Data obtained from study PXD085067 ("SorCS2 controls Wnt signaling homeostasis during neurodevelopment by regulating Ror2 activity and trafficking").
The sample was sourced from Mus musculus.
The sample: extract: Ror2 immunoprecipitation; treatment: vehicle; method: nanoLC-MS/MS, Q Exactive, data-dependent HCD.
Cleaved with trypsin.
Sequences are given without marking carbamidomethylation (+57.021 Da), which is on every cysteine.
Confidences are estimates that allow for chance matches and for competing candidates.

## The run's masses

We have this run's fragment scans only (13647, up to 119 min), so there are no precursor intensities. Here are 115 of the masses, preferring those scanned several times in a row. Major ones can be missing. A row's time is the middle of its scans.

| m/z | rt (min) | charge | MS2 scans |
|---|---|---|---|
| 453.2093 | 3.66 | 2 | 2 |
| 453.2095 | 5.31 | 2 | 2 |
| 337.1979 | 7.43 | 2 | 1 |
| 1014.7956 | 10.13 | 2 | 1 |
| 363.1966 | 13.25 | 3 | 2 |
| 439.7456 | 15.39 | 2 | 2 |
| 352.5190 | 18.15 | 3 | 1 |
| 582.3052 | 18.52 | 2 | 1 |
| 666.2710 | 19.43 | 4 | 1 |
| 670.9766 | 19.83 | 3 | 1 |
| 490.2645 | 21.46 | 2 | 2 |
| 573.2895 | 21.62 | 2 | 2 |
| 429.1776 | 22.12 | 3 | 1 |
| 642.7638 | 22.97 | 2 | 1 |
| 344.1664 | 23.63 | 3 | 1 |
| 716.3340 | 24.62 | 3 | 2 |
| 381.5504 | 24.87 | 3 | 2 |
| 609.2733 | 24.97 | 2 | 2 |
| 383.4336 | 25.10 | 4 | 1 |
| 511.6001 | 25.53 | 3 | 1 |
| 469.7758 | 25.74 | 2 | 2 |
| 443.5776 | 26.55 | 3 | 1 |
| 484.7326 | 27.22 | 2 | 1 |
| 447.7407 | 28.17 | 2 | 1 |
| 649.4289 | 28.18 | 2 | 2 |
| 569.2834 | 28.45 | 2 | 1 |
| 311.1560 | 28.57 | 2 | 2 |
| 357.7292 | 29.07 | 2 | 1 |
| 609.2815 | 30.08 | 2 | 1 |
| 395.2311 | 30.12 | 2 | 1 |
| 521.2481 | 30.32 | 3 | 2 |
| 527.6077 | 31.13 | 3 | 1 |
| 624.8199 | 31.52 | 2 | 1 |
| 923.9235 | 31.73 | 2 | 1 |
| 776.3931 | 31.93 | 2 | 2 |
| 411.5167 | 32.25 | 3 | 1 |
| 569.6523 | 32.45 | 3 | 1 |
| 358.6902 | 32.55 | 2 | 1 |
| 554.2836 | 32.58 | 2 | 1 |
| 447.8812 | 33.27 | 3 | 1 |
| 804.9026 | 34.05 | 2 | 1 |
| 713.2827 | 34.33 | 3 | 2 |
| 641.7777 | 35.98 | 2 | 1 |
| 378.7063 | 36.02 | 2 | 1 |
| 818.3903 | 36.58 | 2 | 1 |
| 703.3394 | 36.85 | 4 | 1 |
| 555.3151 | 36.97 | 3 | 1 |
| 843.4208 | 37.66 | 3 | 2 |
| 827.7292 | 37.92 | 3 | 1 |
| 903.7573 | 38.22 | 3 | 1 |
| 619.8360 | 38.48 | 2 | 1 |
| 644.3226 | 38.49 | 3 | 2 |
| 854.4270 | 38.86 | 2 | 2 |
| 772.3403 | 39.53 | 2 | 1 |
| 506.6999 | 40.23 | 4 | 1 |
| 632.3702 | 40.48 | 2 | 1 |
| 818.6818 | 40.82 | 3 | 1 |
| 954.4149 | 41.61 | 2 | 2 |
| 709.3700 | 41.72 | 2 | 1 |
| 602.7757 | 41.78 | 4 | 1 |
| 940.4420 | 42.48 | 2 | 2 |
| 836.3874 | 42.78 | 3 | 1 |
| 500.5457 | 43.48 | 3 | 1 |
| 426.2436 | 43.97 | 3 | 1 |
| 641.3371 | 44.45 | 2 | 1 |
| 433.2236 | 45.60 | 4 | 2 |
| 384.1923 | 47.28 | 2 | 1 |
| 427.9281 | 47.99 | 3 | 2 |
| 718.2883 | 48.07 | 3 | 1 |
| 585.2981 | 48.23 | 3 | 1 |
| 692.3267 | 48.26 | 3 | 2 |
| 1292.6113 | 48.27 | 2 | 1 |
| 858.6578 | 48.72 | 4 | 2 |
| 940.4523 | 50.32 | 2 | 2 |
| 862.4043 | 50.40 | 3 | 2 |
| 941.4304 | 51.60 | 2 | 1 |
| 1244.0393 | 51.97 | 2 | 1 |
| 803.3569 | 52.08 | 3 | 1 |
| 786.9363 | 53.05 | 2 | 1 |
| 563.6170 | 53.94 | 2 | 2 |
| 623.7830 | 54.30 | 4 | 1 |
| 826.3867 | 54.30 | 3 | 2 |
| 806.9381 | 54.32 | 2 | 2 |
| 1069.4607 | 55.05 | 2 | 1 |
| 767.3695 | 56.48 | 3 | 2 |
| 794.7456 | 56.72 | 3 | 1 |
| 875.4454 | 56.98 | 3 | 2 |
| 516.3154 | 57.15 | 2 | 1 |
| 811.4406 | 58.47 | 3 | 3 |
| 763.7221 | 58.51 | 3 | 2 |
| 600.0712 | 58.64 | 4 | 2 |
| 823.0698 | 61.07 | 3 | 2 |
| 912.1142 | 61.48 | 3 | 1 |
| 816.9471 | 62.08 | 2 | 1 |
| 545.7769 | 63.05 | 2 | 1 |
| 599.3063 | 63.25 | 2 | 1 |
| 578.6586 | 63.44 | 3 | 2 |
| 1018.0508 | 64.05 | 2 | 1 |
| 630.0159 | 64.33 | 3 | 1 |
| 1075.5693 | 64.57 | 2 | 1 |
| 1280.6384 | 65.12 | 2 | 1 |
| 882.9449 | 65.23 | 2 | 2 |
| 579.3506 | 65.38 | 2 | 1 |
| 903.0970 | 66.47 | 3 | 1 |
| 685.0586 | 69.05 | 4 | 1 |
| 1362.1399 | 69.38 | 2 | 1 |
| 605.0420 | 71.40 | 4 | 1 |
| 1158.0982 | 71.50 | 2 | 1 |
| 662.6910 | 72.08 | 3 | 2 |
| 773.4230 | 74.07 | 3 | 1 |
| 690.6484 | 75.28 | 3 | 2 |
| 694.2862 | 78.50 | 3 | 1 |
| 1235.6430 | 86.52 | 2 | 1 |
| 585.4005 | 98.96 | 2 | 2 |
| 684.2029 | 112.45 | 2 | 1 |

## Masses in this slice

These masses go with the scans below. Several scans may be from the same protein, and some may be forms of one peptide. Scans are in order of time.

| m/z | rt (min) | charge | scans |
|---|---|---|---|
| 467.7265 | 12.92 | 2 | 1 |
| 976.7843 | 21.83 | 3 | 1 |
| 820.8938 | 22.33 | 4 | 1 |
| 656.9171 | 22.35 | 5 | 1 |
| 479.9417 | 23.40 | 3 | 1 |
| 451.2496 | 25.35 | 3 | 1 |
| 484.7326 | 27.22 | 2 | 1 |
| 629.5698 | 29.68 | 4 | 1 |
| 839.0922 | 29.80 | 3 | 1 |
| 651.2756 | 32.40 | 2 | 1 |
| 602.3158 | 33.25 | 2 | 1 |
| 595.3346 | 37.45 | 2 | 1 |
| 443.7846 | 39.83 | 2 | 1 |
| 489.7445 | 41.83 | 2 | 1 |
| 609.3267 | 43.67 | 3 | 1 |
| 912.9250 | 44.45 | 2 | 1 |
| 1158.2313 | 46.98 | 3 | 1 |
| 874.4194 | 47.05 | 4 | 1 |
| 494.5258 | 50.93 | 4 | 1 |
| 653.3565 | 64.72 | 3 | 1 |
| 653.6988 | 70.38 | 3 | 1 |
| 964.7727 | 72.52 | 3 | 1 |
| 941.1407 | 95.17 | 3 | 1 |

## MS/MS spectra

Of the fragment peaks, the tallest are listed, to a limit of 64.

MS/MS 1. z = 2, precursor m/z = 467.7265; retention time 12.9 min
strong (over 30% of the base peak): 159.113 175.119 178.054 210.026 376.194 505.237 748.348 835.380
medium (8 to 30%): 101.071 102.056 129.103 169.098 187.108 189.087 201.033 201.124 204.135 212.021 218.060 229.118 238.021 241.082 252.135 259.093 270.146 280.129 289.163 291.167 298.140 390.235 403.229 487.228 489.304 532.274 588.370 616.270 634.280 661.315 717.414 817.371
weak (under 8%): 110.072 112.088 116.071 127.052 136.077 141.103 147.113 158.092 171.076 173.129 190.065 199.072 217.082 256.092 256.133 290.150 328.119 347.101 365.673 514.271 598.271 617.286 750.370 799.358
Explained peaks: 102.056 immonium E; 112.088 immonium R-NH3; 158.092 y1-NH3; 159.113 a2; 169.098 b2-H2O; 175.119 y1; 187.108 b2; 256.133 b3-H2O; 290.150 y2; 365.673 y6-H2O²⁺; 403.229 y3; 532.274 y4; 661.315 y5; 748.348 y6; 817.371 y7-H2O; 835.380 y7
Best hit: VSSEELDR - very high

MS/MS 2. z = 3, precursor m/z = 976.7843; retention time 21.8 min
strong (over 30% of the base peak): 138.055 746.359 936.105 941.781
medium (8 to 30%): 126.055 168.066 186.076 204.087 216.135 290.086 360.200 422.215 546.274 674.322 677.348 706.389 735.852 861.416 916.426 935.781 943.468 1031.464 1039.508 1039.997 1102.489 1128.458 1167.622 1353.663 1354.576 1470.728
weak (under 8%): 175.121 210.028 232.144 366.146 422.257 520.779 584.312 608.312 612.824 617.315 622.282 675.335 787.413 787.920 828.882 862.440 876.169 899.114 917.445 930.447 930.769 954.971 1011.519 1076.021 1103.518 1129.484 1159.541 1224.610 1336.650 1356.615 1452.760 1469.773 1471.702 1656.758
Explained peaks: 175.121 y1; 232.144 y2; 360.200 y3; 422.215 b7²⁺; 674.322 y7; 746.359 b6; 916.426 y9; 1031.464 y10; 1102.489 y11; 1224.610 b11; 1336.650 b12-NH3; 1353.663 b12
Best hit: RPQYSNPPVQGEVMENADNQGAGEQGR - high

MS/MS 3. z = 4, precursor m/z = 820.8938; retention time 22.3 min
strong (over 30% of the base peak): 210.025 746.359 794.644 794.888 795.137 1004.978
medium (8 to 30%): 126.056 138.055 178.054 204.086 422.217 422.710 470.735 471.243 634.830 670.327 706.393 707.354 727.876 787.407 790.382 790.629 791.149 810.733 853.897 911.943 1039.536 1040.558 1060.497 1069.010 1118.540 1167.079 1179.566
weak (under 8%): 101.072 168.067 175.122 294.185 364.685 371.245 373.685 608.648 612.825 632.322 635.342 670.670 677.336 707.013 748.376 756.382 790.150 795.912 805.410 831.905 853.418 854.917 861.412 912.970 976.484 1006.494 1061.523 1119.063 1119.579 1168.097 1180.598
Compared with scan 2, this peptide measures about 352.22 Da heavier. The peaks in common include scan 2's b6, b7²⁺ and y1.
Explained peaks: 101.072 immonium Q; 175.122 y1; 364.685 b6-H2O²⁺; 371.245 y3; 373.685 b6²⁺; 422.217 b7²⁺; 470.735 b8²⁺; 612.825 b11²⁺; 632.322 b5; 634.830 y12²⁺; 677.336 b12²⁺; 727.876 y14²⁺; 746.359 b6; 1039.536 b9
Best hit: RPQYSNPPVQGEVMENADNQGAGEQGRPVR - high

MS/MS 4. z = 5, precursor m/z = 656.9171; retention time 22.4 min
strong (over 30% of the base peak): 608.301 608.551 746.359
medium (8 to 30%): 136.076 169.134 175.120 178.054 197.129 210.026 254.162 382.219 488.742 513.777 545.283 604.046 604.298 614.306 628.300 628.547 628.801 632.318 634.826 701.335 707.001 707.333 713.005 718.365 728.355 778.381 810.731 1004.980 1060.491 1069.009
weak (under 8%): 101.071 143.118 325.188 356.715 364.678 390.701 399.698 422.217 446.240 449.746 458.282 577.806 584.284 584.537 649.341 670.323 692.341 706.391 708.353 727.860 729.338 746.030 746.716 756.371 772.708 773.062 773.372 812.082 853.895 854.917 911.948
Same neutral mass as scan 3, at another charge and at about the same time. Shared peaks include that scan's b5, b6, y1, y12²⁺ and y14²⁺.
Explained peaks: 101.071 immonium Q; 136.076 immonium Y; 175.120 y1; 254.162 b2; 325.188 internal-PVQ; 356.715 y6²⁺; 364.678 b6-H2O²⁺; 382.219 b3; 449.746 y8²⁺; 513.777 y10²⁺; 545.283 b4; 577.806 y11²⁺; 604.298 b11-NH3²⁺; 608.301 internal-PPVQGE; 614.306 b5-H2O; 632.318 b5; 634.826 y12²⁺; 692.341 y13²⁺; 718.365 a6; 727.860 y14²⁺; 728.355 b6-H2O; 729.338 b6-NH3; 746.359 b6
Best hit: RPQYSNPPVQGEVMENADNQGAGEQGRPVR - high

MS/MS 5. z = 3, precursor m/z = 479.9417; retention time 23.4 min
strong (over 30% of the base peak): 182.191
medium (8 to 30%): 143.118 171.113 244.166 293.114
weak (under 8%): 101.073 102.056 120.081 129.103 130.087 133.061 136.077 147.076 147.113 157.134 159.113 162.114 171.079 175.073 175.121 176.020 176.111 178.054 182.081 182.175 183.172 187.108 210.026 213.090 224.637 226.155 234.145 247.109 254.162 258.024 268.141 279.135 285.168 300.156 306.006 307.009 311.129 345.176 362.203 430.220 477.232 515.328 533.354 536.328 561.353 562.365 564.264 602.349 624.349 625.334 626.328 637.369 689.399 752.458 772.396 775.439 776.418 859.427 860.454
Explained peaks: 129.103 y1-H2O; 130.087 y1-NH3; 147.113 y1; 176.111 b3²⁺; 224.637 b4²⁺; 226.155 y2-H2O; 244.166 y2; 254.162 b2; 533.354 a5; 561.353 b5; 602.349 y6; 776.418 y8
Best hit: RPPPLTSSSGTLPK - high

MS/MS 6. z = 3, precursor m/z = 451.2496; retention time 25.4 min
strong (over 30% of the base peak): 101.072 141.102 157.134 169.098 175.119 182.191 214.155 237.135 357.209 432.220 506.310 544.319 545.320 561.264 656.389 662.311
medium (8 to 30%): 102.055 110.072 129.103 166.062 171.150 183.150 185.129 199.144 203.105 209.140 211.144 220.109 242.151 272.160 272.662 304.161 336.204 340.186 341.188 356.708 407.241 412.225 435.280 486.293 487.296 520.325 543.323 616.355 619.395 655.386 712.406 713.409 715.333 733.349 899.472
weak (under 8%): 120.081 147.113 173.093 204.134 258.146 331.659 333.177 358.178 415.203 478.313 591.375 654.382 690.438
Explained peaks: 101.072 immonium Q; 102.055 immonium E; 110.072 immonium H; 175.119 y1; 209.140 a2; 237.135 b2; 304.161 y2; 331.659 y5²⁺; 336.204 b3; 407.241 internal-HVVA; 415.203 y7-NH3²⁺; 432.220 y3; 478.313 a5; 506.310 b5; 561.264 y4; 619.395 b6; 662.311 y5; 690.438 b7; 715.333 y6-H2O; 733.349 y6
Best hit: VHVVALATEQER - very high

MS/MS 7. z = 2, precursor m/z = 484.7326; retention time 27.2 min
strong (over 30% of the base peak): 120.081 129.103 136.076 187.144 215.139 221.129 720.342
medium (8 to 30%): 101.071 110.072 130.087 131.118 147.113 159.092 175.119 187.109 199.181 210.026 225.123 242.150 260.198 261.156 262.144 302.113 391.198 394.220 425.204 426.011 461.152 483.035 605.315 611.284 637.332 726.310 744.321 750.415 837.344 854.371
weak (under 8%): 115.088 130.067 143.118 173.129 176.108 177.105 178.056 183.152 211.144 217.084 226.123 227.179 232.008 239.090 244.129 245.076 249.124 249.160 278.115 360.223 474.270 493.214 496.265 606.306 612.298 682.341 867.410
Explained peaks: 120.081 immonium F; 129.103 y1-H2O; 130.087 y1-NH3; 147.113 y1; 221.129 a2; 249.124 b2; 260.198 y2; 425.204 y7-H2O²⁺; 461.152 internal-DTDE; 605.315 y5; 720.342 y6; 867.410 y7
Best hit: TFDTDELK - high or IQDWYDK isolated at M+1 - very low
The evidence is split between these peptides.

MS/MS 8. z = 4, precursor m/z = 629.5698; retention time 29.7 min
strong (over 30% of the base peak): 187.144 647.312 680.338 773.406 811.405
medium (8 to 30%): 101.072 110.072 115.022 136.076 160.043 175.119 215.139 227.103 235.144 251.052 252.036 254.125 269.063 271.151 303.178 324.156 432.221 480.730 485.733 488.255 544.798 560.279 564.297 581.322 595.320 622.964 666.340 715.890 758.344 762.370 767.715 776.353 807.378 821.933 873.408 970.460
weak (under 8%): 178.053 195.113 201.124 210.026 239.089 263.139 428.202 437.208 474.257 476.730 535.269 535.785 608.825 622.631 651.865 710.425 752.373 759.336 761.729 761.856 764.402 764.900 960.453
Explained peaks: 101.072 immonium Q; 110.072 immonium H; 175.119 y1; 187.144 a2; 195.113 internal-PP; 215.139 b2; 227.103 internal-PE; 303.178 y2; 324.156 y5²⁺; 428.202 y7-H2O²⁺; 432.221 y3; 437.208 y7²⁺; 476.730 y8-H2O²⁺; 485.733 y8²⁺; 560.279 y4; 595.320 b11²⁺; 647.312 y5; 651.865 b12²⁺; 710.425 b6; 715.890 b13²⁺; 758.344 y6-H2O; 764.402 b14-H2O²⁺; 764.900 b14-H2O²⁺ iso1; 767.715 y20³⁺; 773.406 b14²⁺; 776.353 y6; 821.933 b15²⁺; 873.408 y7; 970.460 y8
Best hit: TILRPEVGEGHIQDPPESQEQR - very high

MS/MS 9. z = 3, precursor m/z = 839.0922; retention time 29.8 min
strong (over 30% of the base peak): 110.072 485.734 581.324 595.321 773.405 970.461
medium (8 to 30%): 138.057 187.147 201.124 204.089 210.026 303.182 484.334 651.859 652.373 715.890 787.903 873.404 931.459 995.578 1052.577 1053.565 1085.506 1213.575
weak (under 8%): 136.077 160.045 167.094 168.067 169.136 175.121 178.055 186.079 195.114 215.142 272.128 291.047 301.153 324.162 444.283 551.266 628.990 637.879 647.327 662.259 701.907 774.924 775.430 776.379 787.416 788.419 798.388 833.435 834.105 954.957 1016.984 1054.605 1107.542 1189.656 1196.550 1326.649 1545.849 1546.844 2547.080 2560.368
Same neutral mass as scan 8, in a different charge state and at about the same time. Recurring here: that scan's b13²⁺, b14²⁺, y1, y2, y5²⁺, y7, y8 and y8²⁺.
Explained peaks: 110.072 immonium H; 175.121 y1; 187.147 a2; 195.114 internal-PP; 215.142 b2; 272.128 y4-NH3²⁺; 303.182 y2; 324.162 y5²⁺; 485.734 y8²⁺; 595.321 b11²⁺; 651.859 b12²⁺; 715.890 b13²⁺; 773.405 b14²⁺; 873.404 y7; 970.461 y8; 1052.577 b10; 1085.506 y9; 1189.656 b11; 1326.649 y11
Best hit: TILRPEVGEGHIQDPPESQEQR - high

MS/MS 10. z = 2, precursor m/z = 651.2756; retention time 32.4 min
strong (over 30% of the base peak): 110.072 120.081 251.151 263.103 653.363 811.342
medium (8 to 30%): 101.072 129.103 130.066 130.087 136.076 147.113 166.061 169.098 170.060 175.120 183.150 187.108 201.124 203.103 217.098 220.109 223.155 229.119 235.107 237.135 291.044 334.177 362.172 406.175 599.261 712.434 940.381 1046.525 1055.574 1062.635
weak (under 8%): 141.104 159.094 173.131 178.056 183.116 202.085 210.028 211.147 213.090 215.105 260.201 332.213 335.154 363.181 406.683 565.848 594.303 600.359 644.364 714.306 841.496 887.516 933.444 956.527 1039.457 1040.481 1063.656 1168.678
Explained peaks: 120.081 immonium F; 136.076 immonium Y; 175.120 y1; 235.107 a2; 263.103 b2; 334.177 a3; 335.154 y2; 362.172 b3; 406.175 y6²⁺; 599.261 y4; 811.342 y6; 940.381 y7; 1039.457 y8
Best hit: FDVEPDTYCR - very high

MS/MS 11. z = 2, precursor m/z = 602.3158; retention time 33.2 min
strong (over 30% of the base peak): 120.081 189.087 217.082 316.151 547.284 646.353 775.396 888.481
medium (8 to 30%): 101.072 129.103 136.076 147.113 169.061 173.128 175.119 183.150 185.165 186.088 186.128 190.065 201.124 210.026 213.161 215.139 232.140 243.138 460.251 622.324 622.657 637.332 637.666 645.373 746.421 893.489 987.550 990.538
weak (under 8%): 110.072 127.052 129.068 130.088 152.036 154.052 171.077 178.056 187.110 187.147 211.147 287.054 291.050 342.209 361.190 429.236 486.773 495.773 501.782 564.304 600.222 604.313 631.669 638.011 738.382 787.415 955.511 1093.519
Explained peaks: 175.119 y1; 185.165 internal-VL-CO; 187.110 internal-VS; 189.087 a2; 213.161 internal-VL; 217.082 b2; 232.140 y2; 316.151 b3; 429.236 b4; 460.251 y4; 547.284 y5; 646.353 y6; 775.396 y7; 888.481 y8; 987.550 y9
Best hit: SEVLEVSVEGR - very high

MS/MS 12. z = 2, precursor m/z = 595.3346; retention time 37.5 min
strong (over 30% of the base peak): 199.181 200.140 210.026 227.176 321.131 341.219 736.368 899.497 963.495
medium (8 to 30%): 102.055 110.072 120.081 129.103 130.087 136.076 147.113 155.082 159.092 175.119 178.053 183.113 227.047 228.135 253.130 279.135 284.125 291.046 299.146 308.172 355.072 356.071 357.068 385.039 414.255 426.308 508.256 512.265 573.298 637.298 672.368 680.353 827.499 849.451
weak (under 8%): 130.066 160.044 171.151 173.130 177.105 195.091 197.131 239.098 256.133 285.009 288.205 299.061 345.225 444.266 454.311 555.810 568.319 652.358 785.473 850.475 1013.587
Explained peaks: 102.055 immonium E; 175.119 y1; 199.181 a2; 227.176 b2; 341.219 b3; 508.256 y4; 573.298 y5-CH4SO; 637.298 y5; 672.368 y6-CH4SO; 736.368 y6; 849.451 y7; 899.497 y8-CH4SO; 963.495 y8
Best hit: IINIVEVM[Oxidation]SR - very high

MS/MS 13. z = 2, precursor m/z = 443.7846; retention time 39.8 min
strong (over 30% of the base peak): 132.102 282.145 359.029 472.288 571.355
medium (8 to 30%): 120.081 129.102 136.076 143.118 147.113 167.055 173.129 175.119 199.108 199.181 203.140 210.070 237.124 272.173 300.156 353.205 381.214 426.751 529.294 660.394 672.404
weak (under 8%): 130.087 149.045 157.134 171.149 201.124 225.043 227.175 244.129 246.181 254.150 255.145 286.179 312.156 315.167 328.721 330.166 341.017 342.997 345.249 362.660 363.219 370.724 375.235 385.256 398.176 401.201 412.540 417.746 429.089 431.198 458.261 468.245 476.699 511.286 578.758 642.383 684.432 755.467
Explained peaks: 132.102 y1; 199.181 a2; 203.140 y2; 227.175 b2; 286.179 b5²⁺; 312.156 internal-DTL-H2O; 330.166 internal-DTL; 401.201 internal-DTLA; 458.261 internal-IKDT; 642.383 y6-H2O; 660.394 y6; 684.432 b6; 755.467 b7
Best hit: LIKDTLAL - high

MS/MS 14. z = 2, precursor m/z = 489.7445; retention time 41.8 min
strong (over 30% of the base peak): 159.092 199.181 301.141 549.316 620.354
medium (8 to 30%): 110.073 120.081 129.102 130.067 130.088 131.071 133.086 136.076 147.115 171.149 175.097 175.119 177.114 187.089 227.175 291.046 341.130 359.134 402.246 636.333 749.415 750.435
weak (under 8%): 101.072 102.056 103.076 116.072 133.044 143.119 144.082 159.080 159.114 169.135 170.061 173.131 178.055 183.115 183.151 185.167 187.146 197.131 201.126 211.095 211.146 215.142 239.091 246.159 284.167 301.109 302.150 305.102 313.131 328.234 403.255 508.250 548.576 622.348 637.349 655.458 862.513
Explained peaks: 120.081 immonium F; 159.092 immonium W; 175.119 y1; 246.159 y2; 341.130 b3-H2O; 359.134 b3; 402.246 y4; 549.316 y5; 620.354 y6
Best hit: DGWAFGVAR - very high

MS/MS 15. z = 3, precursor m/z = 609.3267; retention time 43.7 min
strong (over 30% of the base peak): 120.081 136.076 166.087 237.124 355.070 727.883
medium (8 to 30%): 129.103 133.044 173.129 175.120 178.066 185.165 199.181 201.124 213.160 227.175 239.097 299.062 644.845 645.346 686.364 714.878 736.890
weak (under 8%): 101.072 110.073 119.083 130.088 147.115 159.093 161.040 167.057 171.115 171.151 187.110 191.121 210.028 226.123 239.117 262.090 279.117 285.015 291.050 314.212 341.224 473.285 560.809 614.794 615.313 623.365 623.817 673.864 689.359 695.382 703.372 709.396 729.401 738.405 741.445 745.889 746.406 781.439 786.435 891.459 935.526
Explained peaks: 101.072 immonium Q; 110.073 immonium H; 120.081 immonium F; 136.076 immonium Y; 166.087 y1; 173.129 internal-TV-CO; 199.181 a2; 201.124 internal-TV; 227.175 b2; 237.124 y2; 644.845 b12²⁺; 645.346 b12²⁺ iso1; 686.364 b13-H2O²⁺; 736.890 b14-H2O²⁺; 745.889 b14²⁺; 891.459 y9
Best hit: LLYTLHGHQGPATTVAF - high

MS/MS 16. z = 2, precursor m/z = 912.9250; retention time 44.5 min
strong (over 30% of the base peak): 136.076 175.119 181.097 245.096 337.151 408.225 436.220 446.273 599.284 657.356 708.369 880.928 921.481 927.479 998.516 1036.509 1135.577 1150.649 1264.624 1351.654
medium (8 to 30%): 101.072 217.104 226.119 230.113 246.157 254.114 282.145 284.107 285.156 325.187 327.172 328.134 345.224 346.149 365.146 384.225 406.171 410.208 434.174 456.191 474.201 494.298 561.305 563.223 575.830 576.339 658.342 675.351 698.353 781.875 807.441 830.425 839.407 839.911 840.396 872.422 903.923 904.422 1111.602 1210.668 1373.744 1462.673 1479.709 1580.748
Explained peaks: 101.072 immonium Q; 175.119 y1; 181.097 b2-CH4SO; 217.104 a2; 230.113 internal-TQ; 245.096 b2; 282.145 b3-CH4SO; 328.134 b3-H2O; 345.224 y3; 346.149 b3; 446.273 y4; 456.191 b4-H2O; 474.201 b4; 561.305 y5; 708.369 y6; 781.875 y14-H2O²⁺; 807.441 y7; 839.407 y15²⁺; 839.911 y15²⁺ iso1; 880.928 parent-CH4SO²⁺; 903.923 parent-H2O²⁺; 904.422 parent-NH3²⁺; 921.481 y8; 1036.509 y9; 1135.577 y10; 1264.624 y11; 1351.654 y12; 1462.673 y13-NH3; 1479.709 y13; 1580.748 y14
Best hit: M[Oxidation]PTQSEVDNVFDTGLR - very high

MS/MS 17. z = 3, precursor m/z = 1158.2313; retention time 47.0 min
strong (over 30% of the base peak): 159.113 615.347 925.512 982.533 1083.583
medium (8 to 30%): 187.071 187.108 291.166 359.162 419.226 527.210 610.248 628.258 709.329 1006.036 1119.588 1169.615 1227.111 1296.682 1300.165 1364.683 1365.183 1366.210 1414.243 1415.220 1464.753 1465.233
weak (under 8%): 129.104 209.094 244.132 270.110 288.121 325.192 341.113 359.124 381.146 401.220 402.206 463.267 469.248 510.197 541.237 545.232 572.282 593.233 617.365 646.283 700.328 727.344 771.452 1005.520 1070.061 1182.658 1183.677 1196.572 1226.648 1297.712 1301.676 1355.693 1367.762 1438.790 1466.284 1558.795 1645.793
Explained peaks: 129.104 y1-H2O; 159.113 a2; 187.071 internal-GE; 187.108 b2; 244.132 b3; 270.110 internal-GET-H2O; 288.121 internal-GET; 291.166 y3; 359.124 internal-GDGE; 359.162 b4; 401.220 y4-H2O; 402.206 y4-NH3; 419.226 y4; 463.267 y10²⁺; 527.210 b6-H2O; 615.347 y6; 628.258 b7-H2O; 925.512 y10; 982.533 y11; 1005.520 y22²⁺; 1083.583 y12; 1119.588 y24²⁺; 1182.658 y13; 1296.682 y14; 1300.165 y27²⁺; 1355.693 y28-H2O²⁺; 1364.683 y28²⁺; 1365.183 y28²⁺ iso1; 1438.790 y16; 1464.753 y30²⁺
Best hit: SVGDGETVEFDVVEGEKGAEAANVTGPGGVPVQGSK - high

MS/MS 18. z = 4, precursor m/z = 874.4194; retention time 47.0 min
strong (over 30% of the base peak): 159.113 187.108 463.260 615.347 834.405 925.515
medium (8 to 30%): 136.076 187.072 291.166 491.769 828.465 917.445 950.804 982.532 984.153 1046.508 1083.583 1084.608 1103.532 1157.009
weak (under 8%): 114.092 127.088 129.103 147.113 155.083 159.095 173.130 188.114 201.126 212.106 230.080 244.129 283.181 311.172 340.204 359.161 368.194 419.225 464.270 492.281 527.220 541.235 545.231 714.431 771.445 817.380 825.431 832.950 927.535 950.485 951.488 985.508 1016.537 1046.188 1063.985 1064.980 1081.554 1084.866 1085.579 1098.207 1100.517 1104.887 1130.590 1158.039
Explained peaks: 127.088 internal-GP-CO; 129.103 y1-H2O; 147.113 y1; 155.083 internal-GP; 159.113 a2; 187.072 internal-GE; 187.108 b2; 188.114 b2 iso1; 244.129 b3; 291.166 y3; 311.172 internal-PGGV; 359.161 b4; 419.225 y4; 463.260 y10²⁺; 491.769 y11²⁺; 615.347 y6; 771.445 y8; 828.465 y9; 917.445 y28³⁺; 925.515 y10; 950.485 y29³⁺; 982.532 y11; 984.153 y30³⁺; 1046.188 y32³⁺; 1083.583 y12; 1103.532 y34³⁺; 1157.009 b23²⁺
Best hit: SVGDGETVEFDVVEGEKGAEAANVTGPGGVPVQGSK with a sodium ion in place of a proton (+21.982 Da); the site is not settled - low

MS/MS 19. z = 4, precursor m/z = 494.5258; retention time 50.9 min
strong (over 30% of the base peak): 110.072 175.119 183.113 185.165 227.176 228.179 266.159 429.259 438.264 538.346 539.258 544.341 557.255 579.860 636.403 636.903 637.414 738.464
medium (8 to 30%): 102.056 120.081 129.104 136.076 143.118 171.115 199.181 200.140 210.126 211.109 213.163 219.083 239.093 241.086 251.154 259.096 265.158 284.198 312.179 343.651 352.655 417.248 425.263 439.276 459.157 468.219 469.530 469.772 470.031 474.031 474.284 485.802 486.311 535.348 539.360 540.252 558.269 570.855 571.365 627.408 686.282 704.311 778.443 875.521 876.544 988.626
Explained peaks: 102.056 immonium E; 110.072 immonium H; 175.119 y1; 199.181 internal-LL-CO; 200.140 a2; 210.126 b2-H2O; 211.109 b2-NH3; 227.176 internal-LL; 284.198 internal-LAV; 312.179 y2; 425.263 y3; 429.259 y7-H2O²⁺; 438.264 y7²⁺; 485.802 y8-H2O²⁺; 538.346 y4; 544.341 y9²⁺; 557.255 b5; 570.855 y10-H2O²⁺; 579.860 y10²⁺; 636.403 y11²⁺; 636.903 y11²⁺ iso1; 637.414 y5; 686.282 b6-H2O; 738.464 y6; 875.521 y7
Best hit: QVEEAM[Oxidation]LAVLHTVLLHR - very high

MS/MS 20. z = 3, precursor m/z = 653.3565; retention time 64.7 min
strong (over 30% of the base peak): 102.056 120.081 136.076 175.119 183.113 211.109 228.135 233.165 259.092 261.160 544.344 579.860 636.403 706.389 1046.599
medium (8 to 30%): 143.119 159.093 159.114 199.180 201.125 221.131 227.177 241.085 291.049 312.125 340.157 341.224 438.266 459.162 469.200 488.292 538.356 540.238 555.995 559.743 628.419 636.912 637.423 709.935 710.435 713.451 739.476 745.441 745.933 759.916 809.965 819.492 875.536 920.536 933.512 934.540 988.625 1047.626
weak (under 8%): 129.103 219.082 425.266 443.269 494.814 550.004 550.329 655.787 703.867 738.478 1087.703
Against scan 19, the neutral mass is about 17.03 Da lighter. Recurring here: scan 19's y4, y5, y6, y7, y7²⁺, y9²⁺, y10²⁺ and y11²⁺. Shifted by that mass: that scan's b5 to 540.238.
Explained peaks: 102.056 immonium E; 175.119 y1; 183.113 a2; 211.109 b2; 261.160 y4-NH3²⁺; 340.157 b3; 425.266 y3; 438.266 y7²⁺; 469.200 b4; 494.814 y8²⁺; 538.356 y4; 540.238 b5; 544.344 y9²⁺; 579.860 y10²⁺; 636.403 y11²⁺; 637.423 y5; 709.935 y12²⁺; 710.435 y12²⁺ iso1; 738.478 y6; 745.441 y13²⁺; 809.965 y14²⁺; 875.536 y7; 988.625 y8; 1087.703 y9
Best hit: [Gln->pyro-Glu]-QVEEAM[Oxidation]LAVLHTVLLHR - very high

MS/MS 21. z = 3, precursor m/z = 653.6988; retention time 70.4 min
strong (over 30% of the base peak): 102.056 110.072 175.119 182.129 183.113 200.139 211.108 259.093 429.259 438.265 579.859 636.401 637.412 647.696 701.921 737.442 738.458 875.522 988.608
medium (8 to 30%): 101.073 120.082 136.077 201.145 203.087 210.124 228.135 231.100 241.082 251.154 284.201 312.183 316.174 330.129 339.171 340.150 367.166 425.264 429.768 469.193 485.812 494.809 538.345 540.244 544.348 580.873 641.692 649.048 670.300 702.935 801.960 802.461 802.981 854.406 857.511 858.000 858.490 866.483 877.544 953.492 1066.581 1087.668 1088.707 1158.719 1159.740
Against scan 19, the neutral mass is about 16.00 Da lighter. The peaks in common include that scan's y4, y5, y6, y7, y7²⁺, y9²⁺, y10²⁺ and y11²⁺.
Explained peaks: 101.073 a1; 102.056 immonium E; 110.072 immonium H; 175.119 y1; 200.139 a2; 201.145 a2 iso1; 203.087 internal-AM; 210.124 b2-H2O; 211.108 b2-NH3; 228.135 b2; 231.100 internal-EE-CO; 241.082 internal-EE-H2O; 259.093 internal-EE; 312.183 y2; 330.129 internal-EEA; 339.171 b3-H2O; 340.150 b3-NH3; 425.264 y3; 429.259 y7-H2O²⁺; 438.265 y7²⁺; 469.193 b4-NH3; 494.809 y8²⁺; 538.345 y4; 544.348 y9²⁺; 579.859 y10²⁺; 636.401 y11²⁺; 637.412 y5; 647.696 parent-H2O³⁺; 701.921 y12²⁺; 737.442 y13²⁺; 738.458 y6; 801.960 y14²⁺; 802.461 y14²⁺ iso1; 854.406 b8-H2O; 857.511 y7-H2O; 858.490 y7-NH3; 866.483 y15²⁺; 875.522 y7; 988.608 y8; 1087.668 y9; 1158.719 y10
Best hit: QVEEAMLAVLHTVLLHR - very high

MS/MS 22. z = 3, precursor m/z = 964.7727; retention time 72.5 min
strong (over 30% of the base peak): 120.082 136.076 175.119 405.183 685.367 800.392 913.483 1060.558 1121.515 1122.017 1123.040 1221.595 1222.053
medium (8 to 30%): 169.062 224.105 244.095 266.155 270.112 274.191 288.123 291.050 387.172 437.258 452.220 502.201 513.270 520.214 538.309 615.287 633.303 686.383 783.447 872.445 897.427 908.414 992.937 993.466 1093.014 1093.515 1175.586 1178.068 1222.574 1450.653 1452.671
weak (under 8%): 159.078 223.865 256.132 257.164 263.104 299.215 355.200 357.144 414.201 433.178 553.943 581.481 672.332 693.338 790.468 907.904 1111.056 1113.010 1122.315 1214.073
Explained peaks: 120.082 immonium F; 136.076 immonium Y; 159.078 a2; 169.062 b2-H2O; 175.119 y1; 257.164 y2-NH3; 263.104 internal-DF; 270.112 b3-H2O; 274.191 y2; 288.123 b3; 433.178 b4-H2O; 437.258 y3; 520.214 b5-H2O; 538.309 y4; 633.303 b6-H2O; 685.367 y5; 800.392 y6; 907.904 y14²⁺; 908.414 y14²⁺ iso1; 913.483 y7; 992.937 y16²⁺; 1060.558 y8; 1093.014 y18²⁺; 1093.515 y18²⁺ iso1; 1113.010 y19-NH3²⁺; 1121.515 y19²⁺; 1122.017 y19²⁺ iso1; 1175.586 y9; 1178.068 y20²⁺; 1221.595 y21²⁺; 1450.653 y11
Best hit: EGTYSIGTVGIQDVDCDFIDFTYVR + a sodium ion in place of a proton (+21.982 Da) (site open) - high

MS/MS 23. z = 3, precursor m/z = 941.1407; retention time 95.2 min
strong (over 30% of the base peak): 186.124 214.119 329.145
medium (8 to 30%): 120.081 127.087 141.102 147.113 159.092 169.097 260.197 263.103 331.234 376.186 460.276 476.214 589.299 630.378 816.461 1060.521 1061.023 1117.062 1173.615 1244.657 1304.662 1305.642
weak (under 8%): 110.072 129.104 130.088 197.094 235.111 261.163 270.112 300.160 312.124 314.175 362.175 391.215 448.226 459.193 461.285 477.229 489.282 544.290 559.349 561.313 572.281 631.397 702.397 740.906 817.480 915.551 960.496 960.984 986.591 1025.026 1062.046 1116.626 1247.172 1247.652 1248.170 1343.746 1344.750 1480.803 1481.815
Explained peaks: 110.072 immonium H; 120.081 immonium F; 129.104 y1-H2O; 130.088 y1-NH3; 147.113 y1; 159.092 immonium W; 186.124 a2; 197.094 b2-NH3; 214.119 b2; 260.197 y2; 263.103 internal-DF; 312.124 b3-NH3; 329.145 b3; 331.234 y3; 376.186 internal-DFL; 459.193 b4-NH3; 460.276 y4; 476.214 b4; 559.349 y5; 589.299 b5; 630.378 y6; 816.461 y7; 1060.521 y18²⁺; 1061.023 y18²⁺ iso1; 1117.062 y19²⁺; 1173.615 y20²⁺; 1244.657 y11; 1304.662 y22²⁺
Best hit: NVDFLIAEYFEHVEEAVWAVEALK - very high

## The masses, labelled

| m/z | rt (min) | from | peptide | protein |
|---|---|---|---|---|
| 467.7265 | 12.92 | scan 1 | VSSEELDR | Atg101 |
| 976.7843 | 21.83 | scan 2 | RPQYSNPPVQGEVMENADNQGAGEQGR | a variant or close relative of Ybx1 |
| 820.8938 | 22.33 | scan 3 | RPQYSNPPVQGEVMENADNQGAGEQGRPVR | a variant or close relative of Ybx1 |
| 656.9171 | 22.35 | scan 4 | RPQYSNPPVQGEVMENADNQGAGEQGRPVR | a variant or close relative of Ybx1 |
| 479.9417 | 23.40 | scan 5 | RPPPLTSSSGTLPK | Poc1a |
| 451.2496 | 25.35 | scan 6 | VHVVALATEQER | Atg101 |
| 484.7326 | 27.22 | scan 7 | TFDTDELK | Rtl8b |
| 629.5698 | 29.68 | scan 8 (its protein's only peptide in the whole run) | TILRPEVGEGHIQDPPESQEQR | Gemin7 (rests on one peptide) |
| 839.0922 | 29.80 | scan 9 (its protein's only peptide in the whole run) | TILRPEVGEGHIQDPPESQEQR | Gemin7 (rests on one peptide) |
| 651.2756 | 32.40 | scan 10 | FDVEPDTYCR | Pcolce |
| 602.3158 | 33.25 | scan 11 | SEVLEVSVEGR | Atg101 |
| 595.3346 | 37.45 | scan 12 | IINIVEVM[Oxidation]SR | Atg101 |
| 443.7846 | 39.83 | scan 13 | LIKDTLAL | Atg101 |
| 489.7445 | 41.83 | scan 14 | DGWAFGVAR | Trim7 |
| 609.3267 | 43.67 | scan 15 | LLYTLHGHQGPATTVAF | Poc1a |
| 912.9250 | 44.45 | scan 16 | M[Oxidation]PTQSEVDNVFDTGLR | Atg101 |
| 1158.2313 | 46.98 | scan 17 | SVGDGETVEFDVVEGEKGAEAANVTGPGGVPVQGSK | Ybx1 |
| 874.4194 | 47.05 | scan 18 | SVGDGETVEFDVVEGEKGAEAANVTGPGGVPVQGSK + a sodium ion in place of a proton (+21.982 Da) (site open) (only a guess) | Ybx1, if the peptide is right |
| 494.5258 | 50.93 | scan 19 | QVEEAM[Oxidation]LAVLHTVLLHR | Atg101 |
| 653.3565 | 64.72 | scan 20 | [Gln->pyro-Glu]-QVEEAM[Oxidation]LAVLHTVLLHR | Atg101 |
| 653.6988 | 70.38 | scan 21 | QVEEAMLAVLHTVLLHR | Atg101 |
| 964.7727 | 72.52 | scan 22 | EGTYSIGTVGIQDVDCDFIDFTYVR, carrying a sodium ion in place of a proton (+21.982 Da) at an undetermined site | Atg101 |
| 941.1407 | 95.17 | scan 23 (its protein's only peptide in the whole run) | NVDFLIAEYFEHVEEAVWAVEALK | Bhmt (rests on one peptide) |

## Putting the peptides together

- Scans 1, 6, 11, 12, 13, 16, 19, 20, 21 and 22: 8 peptides of Autophagy-related protein 101 (Atg101, Q9D8Z6). These scans cover residues 5-32, 42-74, 126-137, 152-161, 168-183 and 211-218 of its 218 residues.
- Scans 2, 3, 4 and 17: 3 peptides of Y-box-binding protein 1 (Ybx1, P62960) or of its close relatives. Scan 18 may belong here too.
- Scans 5 and 15: 2 peptides of POC1 centriolar protein homolog A (Poc1a, Q8JZX3). These scans cover residues 263-279 and 314-327 of its 405 residues.